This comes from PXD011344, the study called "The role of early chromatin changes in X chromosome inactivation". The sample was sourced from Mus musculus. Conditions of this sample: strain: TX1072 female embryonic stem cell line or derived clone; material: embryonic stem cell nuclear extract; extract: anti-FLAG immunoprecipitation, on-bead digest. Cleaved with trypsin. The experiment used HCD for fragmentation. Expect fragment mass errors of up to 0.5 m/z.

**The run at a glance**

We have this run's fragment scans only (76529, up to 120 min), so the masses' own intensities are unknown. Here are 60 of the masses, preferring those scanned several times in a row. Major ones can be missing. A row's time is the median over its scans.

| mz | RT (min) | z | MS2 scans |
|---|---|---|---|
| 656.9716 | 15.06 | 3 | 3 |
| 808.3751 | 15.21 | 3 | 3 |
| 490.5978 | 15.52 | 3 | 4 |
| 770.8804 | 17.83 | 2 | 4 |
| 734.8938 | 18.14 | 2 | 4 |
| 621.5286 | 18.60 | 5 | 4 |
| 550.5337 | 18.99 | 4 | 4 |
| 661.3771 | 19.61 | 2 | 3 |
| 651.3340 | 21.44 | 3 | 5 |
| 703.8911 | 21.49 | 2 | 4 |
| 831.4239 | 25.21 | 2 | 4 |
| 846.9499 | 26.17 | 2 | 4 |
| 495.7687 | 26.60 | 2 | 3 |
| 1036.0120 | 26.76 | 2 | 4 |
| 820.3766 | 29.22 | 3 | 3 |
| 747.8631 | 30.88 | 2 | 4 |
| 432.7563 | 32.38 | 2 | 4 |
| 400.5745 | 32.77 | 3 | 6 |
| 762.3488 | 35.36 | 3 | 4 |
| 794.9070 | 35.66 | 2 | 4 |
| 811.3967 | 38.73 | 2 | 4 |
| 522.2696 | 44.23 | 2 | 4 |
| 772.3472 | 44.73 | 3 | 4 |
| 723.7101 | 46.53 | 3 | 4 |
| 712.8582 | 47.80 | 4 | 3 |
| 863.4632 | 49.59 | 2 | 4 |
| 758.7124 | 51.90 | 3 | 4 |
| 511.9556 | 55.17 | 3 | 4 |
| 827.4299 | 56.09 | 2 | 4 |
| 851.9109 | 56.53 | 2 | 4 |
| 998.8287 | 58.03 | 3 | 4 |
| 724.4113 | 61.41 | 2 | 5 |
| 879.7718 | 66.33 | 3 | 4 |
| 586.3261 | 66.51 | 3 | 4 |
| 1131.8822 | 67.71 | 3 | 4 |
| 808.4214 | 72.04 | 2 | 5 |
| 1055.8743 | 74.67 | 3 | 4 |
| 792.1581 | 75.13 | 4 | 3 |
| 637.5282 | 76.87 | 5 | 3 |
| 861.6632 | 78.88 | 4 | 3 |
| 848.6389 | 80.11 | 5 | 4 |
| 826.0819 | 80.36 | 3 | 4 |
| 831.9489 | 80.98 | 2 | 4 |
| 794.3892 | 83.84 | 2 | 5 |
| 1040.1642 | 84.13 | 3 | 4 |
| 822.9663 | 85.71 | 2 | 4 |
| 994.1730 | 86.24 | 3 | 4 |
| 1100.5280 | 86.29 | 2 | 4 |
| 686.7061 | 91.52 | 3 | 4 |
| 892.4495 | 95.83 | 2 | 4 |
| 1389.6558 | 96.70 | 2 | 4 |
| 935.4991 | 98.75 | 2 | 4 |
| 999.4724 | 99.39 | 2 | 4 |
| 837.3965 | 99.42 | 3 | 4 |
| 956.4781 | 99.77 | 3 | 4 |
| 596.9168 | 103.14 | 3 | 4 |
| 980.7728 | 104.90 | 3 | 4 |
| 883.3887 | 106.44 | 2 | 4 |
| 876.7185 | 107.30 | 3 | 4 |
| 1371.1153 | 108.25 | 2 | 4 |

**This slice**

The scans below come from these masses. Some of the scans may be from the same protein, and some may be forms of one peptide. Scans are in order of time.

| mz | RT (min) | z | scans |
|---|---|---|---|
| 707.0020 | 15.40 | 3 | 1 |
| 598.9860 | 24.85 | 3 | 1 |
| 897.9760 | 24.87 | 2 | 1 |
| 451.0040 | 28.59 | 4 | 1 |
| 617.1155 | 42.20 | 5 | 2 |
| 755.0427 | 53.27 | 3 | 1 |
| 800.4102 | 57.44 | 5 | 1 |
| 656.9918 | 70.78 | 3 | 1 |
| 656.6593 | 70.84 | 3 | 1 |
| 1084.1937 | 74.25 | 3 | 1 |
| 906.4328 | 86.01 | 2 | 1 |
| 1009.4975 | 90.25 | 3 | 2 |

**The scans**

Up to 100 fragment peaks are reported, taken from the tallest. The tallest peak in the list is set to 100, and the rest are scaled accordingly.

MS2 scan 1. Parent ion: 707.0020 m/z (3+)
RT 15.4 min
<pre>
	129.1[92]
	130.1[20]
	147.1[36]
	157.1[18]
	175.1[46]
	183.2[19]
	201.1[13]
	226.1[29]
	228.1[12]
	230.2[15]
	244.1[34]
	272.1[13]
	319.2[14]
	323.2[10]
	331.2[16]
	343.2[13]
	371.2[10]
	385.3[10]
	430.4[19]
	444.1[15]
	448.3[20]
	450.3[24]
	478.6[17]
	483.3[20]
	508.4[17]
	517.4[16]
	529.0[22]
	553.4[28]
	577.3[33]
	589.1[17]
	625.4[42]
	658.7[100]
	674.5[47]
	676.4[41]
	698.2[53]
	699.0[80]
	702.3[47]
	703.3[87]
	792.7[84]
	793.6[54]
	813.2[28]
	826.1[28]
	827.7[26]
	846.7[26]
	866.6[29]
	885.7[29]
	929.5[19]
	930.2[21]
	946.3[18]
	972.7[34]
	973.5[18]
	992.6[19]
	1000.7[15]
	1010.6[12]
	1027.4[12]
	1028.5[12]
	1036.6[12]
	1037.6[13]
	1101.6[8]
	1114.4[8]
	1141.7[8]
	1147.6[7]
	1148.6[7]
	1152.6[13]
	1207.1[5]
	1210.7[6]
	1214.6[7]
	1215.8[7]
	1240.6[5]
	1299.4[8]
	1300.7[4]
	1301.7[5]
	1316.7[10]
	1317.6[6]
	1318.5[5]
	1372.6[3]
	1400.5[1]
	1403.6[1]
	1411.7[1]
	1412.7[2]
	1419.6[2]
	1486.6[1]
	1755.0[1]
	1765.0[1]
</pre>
Annotation: y1 +K = 147.1, y2 +P = 244.1, y11 = 1316.7, y11++ = 658.7, y14++ +PAV = 792.7, y16++ +DA = 885.7, y18++ +SS = 972.7, b2 +SS = 175.1, b8 = 703.3, b14++ = 674.5, y1-H2O = 129.1, y2-H2O = 226.1, b2-H2O = 157.1, b4-H2O = 331.2, y11 M+1 = 1317.6
Call: SSSSDAPAVCLQNSENQRPK picked at isotope +1
Est. probability: 0.65
Could also be: SSSSDAPAVCLQNSENQ(deam)RPK 0.10; SSSSDAPAVCLQN(deam)SENQRPK 0.10; SSSSDAPAVCLQNSEN(deam)QRPK 0.10
The extra dalton could be deamidation or an isotope peak.
Source protein: WD repeat and HMG-box DNA-binding protein 1 (Wdhd1, P59328)

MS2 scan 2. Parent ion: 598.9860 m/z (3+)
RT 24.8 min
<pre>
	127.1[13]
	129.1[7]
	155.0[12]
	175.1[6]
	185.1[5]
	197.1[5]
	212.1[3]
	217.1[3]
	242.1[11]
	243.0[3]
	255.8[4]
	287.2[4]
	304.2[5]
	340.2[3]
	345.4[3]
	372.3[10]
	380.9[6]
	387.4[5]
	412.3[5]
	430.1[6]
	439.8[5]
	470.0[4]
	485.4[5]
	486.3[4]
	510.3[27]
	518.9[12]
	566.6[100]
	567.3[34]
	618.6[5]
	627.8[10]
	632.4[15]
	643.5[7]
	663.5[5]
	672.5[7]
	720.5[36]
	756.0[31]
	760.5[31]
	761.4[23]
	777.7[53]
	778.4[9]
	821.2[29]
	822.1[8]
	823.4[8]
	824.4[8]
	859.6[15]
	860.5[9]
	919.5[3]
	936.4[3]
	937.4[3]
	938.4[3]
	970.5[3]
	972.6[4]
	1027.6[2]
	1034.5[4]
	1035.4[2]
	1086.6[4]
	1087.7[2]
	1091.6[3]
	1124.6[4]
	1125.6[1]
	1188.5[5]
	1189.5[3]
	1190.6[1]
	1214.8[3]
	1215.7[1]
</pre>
Annotation: y5 = 632.4, y6 +Q = 760.5, y6++ = 380.9, y7 +V = 859.6, y8 +I = 972.6, y9 +N = 1086.6, y10 +Q = 1214.8, y13++ +PNQ = 777.7, y14++ +S = 821.2, b2 +GP = 155.0, b3 +S = 242.1, b8 = 823.4, b8++ = 412.3, b9 +I = 936.4, a2 = 127.1, y7 M+1 = 860.5, y9 M+1 = 1087.7, y10 M+1 = 1215.7
Call: GPSPNQQNIVQSLREK
Est. probability: 0.99
Source protein: Pleckstrin homology domain containing, family G (with RhoGef domain) member 1 (Plekhg1, A0A5F8MPP0)

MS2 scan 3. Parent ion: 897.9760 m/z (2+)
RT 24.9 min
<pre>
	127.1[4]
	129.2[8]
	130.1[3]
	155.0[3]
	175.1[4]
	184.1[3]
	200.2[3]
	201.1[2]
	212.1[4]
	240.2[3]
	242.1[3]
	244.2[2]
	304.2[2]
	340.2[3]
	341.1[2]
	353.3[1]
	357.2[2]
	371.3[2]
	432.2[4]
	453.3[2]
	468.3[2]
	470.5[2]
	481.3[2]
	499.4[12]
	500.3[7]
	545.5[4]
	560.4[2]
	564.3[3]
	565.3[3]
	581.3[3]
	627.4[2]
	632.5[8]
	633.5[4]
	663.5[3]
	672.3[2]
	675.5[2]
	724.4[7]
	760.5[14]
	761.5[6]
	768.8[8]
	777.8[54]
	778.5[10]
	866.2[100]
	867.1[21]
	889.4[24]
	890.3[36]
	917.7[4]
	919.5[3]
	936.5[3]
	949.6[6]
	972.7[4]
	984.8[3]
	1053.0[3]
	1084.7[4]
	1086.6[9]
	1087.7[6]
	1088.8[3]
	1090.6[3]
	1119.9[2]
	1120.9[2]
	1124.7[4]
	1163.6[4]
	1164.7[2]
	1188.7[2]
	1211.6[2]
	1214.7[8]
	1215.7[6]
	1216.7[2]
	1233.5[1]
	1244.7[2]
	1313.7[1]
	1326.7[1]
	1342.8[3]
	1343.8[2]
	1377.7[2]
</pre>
Same neutral mass as scan 2, in a different charge state and at about the same time. The peaks in common include scan 2's b3, b9, y5, y6, y8, y9, y10 and y13++.
Annotation: y3 +REK = 432.2, y4 +L = 545.5, y5 +S = 632.5, y6 +Q = 760.5, y8 +IV = 972.7, y9 +N = 1086.6, y10 +Q = 1214.7, y11 +Q = 1342.8, y13++ +PN = 777.8, b2 +GP = 155.0, b3 +S = 242.1, b5 +PN = 453.3, b6 +Q = 581.3, b9 +QNI = 936.5, b11 +VQ = 1163.6, y1-H2O = 129.2, y13-H2O++ = 768.8, b6-NH3 = 564.3, b9-NH3 = 919.5, a2 = 127.1, p-H2O++ = 889.4, y5 M+1 = 633.5, y6 M+1 = 761.5, y9 M+1 = 1087.7, b11 M+1 = 1164.7, y10 M+1 = 1215.7, y11 M+1 = 1343.8
Call: GPSPNQQNIVQSLREK
Est. probability: 0.99
Source protein: Pleckstrin homology domain containing, family G (with RhoGef domain) member 1 (Plekhg1, A0A5F8MPP0)

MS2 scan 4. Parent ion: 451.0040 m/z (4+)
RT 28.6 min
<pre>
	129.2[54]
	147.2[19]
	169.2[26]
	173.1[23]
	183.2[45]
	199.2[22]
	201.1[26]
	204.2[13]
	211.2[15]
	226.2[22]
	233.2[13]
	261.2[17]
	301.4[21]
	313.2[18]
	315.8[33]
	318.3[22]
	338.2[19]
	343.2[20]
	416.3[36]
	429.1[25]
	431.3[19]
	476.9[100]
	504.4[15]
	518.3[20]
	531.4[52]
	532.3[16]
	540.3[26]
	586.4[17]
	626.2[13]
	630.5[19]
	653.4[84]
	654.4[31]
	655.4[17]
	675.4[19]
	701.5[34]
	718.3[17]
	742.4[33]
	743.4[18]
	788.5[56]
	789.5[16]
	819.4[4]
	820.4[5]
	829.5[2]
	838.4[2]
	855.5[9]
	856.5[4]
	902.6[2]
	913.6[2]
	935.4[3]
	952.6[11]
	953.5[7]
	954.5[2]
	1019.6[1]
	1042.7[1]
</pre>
Annotation: y1 +K = 147.2, y2 +G = 204.2, y3 +N = 318.3, y4 +I = 431.3, y5 +S = 518.3, y6 +H = 655.4, y7 +S = 742.4, y8 +L = 855.5, y9 +P = 952.6, y9++ = 476.9, b6 = 540.3, b7 +I = 653.4, y8-NH3 = 838.4, b9-H2O++ = 416.3, b11-NH3 = 1042.7, b2 or y1-H2O = 129.2, b7 M+1 = 654.4, y7 M+1 = 743.4, y8 M+1 = 856.5, y9 M+1 = 953.5
Call: GAAPKDIPVPLSHSINGK
Est. probability: 0.99
Source protein: Genetic suppressor element 1 (Gse1, Q3U3C9)

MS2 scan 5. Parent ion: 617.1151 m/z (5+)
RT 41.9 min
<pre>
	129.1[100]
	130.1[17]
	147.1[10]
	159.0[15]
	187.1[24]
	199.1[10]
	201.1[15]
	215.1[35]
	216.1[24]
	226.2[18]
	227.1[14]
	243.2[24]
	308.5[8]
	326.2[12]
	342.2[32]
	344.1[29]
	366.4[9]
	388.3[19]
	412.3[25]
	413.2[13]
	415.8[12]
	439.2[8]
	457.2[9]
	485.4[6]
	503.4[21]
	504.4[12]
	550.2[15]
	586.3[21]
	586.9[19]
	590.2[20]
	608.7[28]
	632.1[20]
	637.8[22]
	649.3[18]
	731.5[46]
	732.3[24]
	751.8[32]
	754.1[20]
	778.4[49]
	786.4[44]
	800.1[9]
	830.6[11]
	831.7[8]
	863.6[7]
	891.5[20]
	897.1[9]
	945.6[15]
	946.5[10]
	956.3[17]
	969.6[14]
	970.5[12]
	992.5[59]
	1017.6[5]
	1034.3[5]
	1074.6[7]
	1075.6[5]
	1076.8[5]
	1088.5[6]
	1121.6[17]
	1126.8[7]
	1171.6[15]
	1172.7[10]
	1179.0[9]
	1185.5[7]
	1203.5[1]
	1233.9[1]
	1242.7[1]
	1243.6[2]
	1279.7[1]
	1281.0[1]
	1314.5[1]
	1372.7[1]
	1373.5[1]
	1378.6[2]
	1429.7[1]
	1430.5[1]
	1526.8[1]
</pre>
Annotation: y1 +K = 147.1, y14++ = 649.3, b4 = 388.3, y1-H2O = 129.1, y2-H2O = 226.2, y4-H2O = 412.3, b11++ or y11++ = 550.2, y21++ or b21++ = 992.5
Call: TSAQLDKSPGLSQATVVTAAGDACPPQGVSPK
Est. probability: 0.85
Source protein: TBC1 domain family member 10A (Tbc1d10a, P58802)

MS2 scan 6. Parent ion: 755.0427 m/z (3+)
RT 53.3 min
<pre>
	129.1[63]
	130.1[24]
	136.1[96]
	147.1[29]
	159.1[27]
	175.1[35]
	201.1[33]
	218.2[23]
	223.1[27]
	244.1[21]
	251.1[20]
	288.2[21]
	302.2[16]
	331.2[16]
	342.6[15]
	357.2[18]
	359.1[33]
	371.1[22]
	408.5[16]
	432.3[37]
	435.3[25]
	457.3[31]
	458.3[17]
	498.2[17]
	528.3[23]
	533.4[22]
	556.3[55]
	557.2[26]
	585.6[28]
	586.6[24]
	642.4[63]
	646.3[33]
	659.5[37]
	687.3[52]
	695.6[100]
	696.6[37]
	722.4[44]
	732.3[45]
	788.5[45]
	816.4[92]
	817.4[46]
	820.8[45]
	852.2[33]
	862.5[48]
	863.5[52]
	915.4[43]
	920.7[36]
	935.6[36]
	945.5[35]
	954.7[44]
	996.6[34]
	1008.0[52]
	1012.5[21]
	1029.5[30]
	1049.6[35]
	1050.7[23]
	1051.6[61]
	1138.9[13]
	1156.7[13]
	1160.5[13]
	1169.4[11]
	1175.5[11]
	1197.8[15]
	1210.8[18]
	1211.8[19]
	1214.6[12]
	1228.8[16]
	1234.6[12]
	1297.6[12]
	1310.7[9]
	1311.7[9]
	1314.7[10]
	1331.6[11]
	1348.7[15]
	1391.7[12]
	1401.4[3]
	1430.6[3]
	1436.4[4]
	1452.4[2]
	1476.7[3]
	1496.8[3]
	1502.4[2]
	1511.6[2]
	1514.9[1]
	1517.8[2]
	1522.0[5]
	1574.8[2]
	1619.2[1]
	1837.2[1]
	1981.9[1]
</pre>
Annotation: y1 +K = 147.1, y2 +A = 218.2, y3 +L = 331.2, y4 +T = 432.3, y6 +NI = 659.5, y7 +E = 788.5, y8 +F = 935.6, y9 +N = 1049.6, y11 +GQ = 1234.6, y12 +N = 1348.7, b4 = 457.3, b5 +V = 556.3, b6 +M = 687.3, b7 +E = 816.4, b8 +V = 915.4, b9 +N = 1029.5, b11 +GQ = 1214.6, y2-NH3 = 201.1, y6-NH3 = 642.4, b9-NH3 = 1012.5, a1 or y1-H2O = 129.1, y5-NH3 or a5 = 528.3, b5 M+1 = 557.2, b7 M+1 = 817.4, y9 M+1 = 1050.7
Call: RGDQVMEVNGQNFENITLAK
Est. probability: 0.99
Source protein: Rap guanine nucleotide exchange factor (GEF) 6 (Rapgef6, Q5NCJ1)

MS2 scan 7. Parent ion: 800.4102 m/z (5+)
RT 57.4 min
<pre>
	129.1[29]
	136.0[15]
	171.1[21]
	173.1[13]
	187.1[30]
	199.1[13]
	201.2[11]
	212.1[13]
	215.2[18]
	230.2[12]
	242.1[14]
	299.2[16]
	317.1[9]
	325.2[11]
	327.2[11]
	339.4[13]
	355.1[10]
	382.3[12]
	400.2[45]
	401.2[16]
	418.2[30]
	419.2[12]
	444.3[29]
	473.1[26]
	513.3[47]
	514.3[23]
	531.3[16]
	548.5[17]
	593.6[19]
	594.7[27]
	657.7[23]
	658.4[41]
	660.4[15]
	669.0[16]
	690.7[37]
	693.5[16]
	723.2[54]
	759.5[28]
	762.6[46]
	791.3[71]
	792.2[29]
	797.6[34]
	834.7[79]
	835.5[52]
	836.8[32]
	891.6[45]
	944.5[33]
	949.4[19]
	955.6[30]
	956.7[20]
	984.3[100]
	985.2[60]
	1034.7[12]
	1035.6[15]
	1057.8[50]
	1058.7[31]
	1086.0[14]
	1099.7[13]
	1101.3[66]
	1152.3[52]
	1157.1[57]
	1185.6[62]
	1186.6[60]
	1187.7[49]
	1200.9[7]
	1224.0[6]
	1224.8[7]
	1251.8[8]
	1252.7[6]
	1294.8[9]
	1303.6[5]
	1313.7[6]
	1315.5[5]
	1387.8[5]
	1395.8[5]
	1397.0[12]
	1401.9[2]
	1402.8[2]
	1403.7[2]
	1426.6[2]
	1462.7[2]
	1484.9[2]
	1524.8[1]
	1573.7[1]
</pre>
Annotation: y4 = 444.3, y8 = 944.5, y8++ = 473.1, y11 +PGS = 1185.6, y11++ = 593.6, y12 +K = 1313.7, y12++ = 657.7, y13 +L = 1426.6, y14++ +P = 762.6, y15++ +G = 791.3, y18++ +ELS = 955.6, y19++ +G = 984.3, y20++ +F = 1057.8, y21++ +S = 1101.3, y25++ = 1294.8, b3 +STQ = 317.1, b4 +T = 418.2, b5 +I = 531.3, b2-H2O = 171.1, b3-H2O = 299.2, b4-H2O = 400.2, b5-H2O = 513.3, b23-H2O++ = 1200.9, y24+++ or y16++ = 834.7, Y immonium = 136.0, b4-H2O M+1 = 401.2, b4 M+1 = 419.2
Call: STQTILGQQRPSLSQATSFGELSGPLKPGSPYCHPTAR
Est. probability: 0.99
Source protein: Genetic suppressor element 1 (Gse1, Q3U3C9)

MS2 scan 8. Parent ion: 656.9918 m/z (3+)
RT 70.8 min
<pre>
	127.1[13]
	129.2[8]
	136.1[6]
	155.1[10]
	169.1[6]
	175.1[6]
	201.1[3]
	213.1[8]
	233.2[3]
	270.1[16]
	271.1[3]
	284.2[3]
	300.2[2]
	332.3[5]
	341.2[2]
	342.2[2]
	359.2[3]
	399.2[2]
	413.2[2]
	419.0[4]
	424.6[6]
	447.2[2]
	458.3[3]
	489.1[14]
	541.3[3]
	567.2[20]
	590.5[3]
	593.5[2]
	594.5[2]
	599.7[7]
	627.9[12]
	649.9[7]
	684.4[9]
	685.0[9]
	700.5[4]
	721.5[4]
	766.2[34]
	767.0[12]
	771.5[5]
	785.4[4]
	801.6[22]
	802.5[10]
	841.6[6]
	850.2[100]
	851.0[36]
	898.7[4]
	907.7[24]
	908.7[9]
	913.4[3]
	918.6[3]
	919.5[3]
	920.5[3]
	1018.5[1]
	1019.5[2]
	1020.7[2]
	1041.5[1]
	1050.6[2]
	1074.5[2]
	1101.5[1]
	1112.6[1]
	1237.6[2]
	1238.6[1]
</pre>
Annotation: y1 +R = 175.1, y5 = 700.5, y7++ +EF = 489.1, y9++ +YD = 627.9, y9+++ = 419.0, y10++ +I = 684.4, y11++ +Y = 766.2, y12++ +A = 801.6, y13++ +P = 850.2, y13+++ = 567.2, y14++ +D = 907.7, b2 +GP = 155.1, b3 +D = 270.1, y9-NH3 = 1237.6, a2 = 127.1, Y immonium = 136.1, y9-NH3 M+1 = 1238.6
Call: GPDPAYIYDEFLQQRR picked at isotope +1
Est. probability: 0.99
Source protein: Genetic suppressor element 1 (Gse1, Q3U3C9)

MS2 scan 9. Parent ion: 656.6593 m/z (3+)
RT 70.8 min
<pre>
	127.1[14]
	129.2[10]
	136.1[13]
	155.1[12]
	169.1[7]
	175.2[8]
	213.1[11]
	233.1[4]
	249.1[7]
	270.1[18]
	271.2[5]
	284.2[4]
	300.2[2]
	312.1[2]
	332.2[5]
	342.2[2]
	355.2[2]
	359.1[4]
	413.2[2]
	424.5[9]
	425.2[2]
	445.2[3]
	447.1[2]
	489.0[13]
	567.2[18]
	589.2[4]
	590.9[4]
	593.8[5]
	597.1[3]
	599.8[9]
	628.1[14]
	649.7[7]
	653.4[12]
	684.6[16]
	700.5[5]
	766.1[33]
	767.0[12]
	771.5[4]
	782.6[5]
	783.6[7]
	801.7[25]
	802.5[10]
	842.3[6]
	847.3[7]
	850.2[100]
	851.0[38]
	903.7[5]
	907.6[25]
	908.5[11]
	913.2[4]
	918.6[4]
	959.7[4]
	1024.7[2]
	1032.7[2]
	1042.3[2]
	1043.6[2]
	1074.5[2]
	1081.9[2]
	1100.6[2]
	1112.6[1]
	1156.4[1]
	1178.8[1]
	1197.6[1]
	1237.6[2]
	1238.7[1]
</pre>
Annotation: y1 +R = 175.2, y5 = 700.5, y6++ +F = 424.5, y7++ +E = 489.0, y9++ +YD = 628.1, y10++ +I = 684.6, y11++ +Y = 766.1, y12++ +A = 801.7, y13++ +P = 850.2, y13+++ = 567.2, y14++ +D = 907.6, b2 +GP = 155.1, b3 +D = 270.1, y9-NH3 = 1237.6, a2 = 127.1, Y immonium = 136.1, y9-NH3 M+1 = 1238.7
Call: GPDPAYIYDEFLQQRR
Est. probability: 0.99
Source protein: Genetic suppressor element 1 (Gse1, Q3U3C9)

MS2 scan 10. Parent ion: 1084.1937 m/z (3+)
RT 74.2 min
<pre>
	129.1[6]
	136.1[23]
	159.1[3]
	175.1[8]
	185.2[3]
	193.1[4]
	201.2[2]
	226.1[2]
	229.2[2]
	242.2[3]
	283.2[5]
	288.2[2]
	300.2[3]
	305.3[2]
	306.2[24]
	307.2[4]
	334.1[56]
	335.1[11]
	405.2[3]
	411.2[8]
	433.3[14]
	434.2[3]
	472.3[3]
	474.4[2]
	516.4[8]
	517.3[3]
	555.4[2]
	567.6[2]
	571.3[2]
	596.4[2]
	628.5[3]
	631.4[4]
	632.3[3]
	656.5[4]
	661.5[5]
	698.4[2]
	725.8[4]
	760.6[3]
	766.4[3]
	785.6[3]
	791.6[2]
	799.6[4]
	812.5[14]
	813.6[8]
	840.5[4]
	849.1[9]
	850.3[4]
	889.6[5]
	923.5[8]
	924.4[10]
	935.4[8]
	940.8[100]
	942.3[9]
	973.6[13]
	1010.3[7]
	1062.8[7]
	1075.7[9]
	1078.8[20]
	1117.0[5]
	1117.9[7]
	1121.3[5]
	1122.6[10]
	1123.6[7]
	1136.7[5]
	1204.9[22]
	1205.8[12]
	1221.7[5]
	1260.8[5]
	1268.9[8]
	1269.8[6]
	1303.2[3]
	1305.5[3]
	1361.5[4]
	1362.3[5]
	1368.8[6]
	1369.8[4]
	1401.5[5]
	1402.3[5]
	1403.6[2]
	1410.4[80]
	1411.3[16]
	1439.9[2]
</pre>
Annotation: none made
Call: unidentified

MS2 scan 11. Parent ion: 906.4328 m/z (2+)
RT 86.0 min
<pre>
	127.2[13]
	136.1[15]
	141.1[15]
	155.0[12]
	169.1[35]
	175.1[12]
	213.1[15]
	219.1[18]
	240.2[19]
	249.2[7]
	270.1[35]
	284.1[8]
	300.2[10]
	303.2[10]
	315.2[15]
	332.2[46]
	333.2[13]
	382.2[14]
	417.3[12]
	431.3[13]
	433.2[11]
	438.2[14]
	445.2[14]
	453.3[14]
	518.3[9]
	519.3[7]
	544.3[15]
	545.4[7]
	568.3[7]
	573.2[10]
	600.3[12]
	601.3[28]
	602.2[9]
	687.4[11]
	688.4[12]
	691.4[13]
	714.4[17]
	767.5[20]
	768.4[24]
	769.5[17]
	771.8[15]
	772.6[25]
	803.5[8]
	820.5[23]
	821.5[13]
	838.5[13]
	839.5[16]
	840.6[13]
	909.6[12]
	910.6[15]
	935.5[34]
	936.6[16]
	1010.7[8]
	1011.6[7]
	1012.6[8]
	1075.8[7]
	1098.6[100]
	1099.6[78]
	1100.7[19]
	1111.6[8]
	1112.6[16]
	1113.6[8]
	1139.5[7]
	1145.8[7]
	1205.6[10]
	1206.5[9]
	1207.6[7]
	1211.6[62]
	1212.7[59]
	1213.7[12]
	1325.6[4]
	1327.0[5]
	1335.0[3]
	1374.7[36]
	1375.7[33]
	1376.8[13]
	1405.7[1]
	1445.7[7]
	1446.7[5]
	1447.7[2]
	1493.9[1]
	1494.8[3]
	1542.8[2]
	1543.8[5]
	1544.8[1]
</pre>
Relative to scan 9, the neutral mass is about 156.11 Da lighter. Shared peaks include scan 9's b2, b3 and y1. Moved by the same mass, divided by the ion's charge: scan 9's y5 to 544.3 (y4 here), y13++ to 771.8 (y12++ here).
Annotation: y1 +R = 175.1, y2 +Q = 303.2, y3 +Q = 431.3, y4 +L = 544.3, y5 +F = 691.4, y6 +E = 820.5, y7 +D = 935.5, y8 +Y = 1098.6, y9 +I = 1211.6, y10 +Y = 1374.7, y11 +A = 1445.7, y12 +P = 1542.8, y12++ = 771.8, b2 +GP = 155.0, b3 +D = 270.1, b5 +PA = 438.2, b6 +Y = 601.3, b7 +I = 714.4, y6-NH3 = 803.5, a2 = 127.2, a6 = 573.2, Y immonium = 136.1, y4 M+1 = 545.4, b6 M+1 = 602.2, y6 M+1 = 821.5, y7 M+1 = 936.6, y8 M+1 = 1099.6, y9 M+1 = 1212.7, y10 M+1 = 1375.7, y11 M+1 = 1446.7
Call: GPDPAYIYDEFLQQR
Est. probability: 0.99
Source protein: Genetic suppressor element 1 (Gse1, Q3U3C9)

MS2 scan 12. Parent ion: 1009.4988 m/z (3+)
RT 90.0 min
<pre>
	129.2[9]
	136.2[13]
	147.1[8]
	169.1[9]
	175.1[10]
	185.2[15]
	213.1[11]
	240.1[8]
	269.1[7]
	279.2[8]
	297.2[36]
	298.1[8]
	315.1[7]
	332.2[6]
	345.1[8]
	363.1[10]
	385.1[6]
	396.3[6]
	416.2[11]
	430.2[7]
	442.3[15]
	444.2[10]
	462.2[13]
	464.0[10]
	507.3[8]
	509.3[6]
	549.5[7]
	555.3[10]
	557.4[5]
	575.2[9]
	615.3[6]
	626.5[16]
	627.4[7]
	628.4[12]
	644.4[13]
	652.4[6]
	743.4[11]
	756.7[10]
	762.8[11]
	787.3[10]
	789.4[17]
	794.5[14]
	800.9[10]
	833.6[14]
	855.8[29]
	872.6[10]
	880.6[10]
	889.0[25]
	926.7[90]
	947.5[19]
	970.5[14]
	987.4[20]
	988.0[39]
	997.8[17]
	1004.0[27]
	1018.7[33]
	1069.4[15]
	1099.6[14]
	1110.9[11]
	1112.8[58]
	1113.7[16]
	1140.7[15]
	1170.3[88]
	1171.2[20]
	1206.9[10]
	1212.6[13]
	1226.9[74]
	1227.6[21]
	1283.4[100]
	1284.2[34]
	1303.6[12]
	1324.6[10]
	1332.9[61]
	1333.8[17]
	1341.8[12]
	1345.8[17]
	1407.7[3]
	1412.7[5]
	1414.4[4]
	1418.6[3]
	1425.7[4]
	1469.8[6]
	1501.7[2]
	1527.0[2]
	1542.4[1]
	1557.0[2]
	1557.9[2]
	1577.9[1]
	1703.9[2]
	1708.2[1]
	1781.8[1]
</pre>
Annotation: y1 +R = 175.1, y4 +PLG = 442.3, y5 +L = 555.3, y6 +A = 626.5, y7 +Y = 789.4, y8++ +H = 464.0, y9++ +S = 507.3, y15++ = 970.5, y16++ +P = 1018.7, y17++ +T = 1069.4, y18++ +S = 1112.8, y19++ +D = 1170.3, y20++ +I = 1226.9, y21++ +L = 1283.4, y21+++ = 855.8, y22++ +V = 1332.9, b3 +NC(diox)I = 363.1, b4 +V = 462.2, b5 +L = 575.2, b12 = 1407.7, b22++ = 1341.8, b4-H2O = 444.2, b5-H2O = 557.4, b14-H2O = 1703.9, b20-H2O++ = 1227.6, y3 or b3-H2O = 345.1, y8 or y23+++ = 926.7, Y immonium = 136.2, y6 M+1 = 627.4
Call: NC(diox)IVLIDSTPYRQWYESHYALPLGR
Est. probability: 0.85
Source protein: Small ribosomal subunit protein eS8 (Rps8, P62242)

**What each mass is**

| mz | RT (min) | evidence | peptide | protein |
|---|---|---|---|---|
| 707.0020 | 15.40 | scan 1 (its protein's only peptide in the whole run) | SSSSDAPAVCLQNSENQRPK picked at isotope +1 (uncertain) | Wdhd1 (rests on one peptide) |
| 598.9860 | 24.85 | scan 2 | GPSPNQQNIVQSLREK | Plekhg1 |
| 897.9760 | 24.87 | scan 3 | GPSPNQQNIVQSLREK | Plekhg1 |
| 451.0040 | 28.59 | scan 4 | GAAPKDIPVPLSHSINGK | Gse1 |
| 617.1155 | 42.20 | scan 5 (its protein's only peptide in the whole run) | TSAQLDKSPGLSQATVVTAAGDACPPQGVSPK | Tbc1d10a (rests on one peptide) |
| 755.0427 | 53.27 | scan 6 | RGDQVMEVNGQNFENITLAK | Rapgef6 |
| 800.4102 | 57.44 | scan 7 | STQTILGQQRPSLSQATSFGELSGPLKPGSPYCHPTAR | Gse1 |
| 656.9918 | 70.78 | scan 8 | GPDPAYIYDEFLQQRR picked at isotope +1 | Gse1 |
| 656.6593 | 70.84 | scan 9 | GPDPAYIYDEFLQQRR | Gse1 |
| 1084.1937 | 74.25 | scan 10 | not assigned | - |
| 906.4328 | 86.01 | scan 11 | GPDPAYIYDEFLQQR | Gse1 |
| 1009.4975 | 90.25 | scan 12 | NC(diox)IVLIDSTPYRQWYESHYALPLGR | Rps8 |

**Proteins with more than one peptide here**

- Scans 4, 7, 8, 9 and 11: 4 peptides of Genetic suppressor element 1 (Gse1, Q3U3C9). These scans cover residues 681-734 and 992-1009 of its 1213 residues.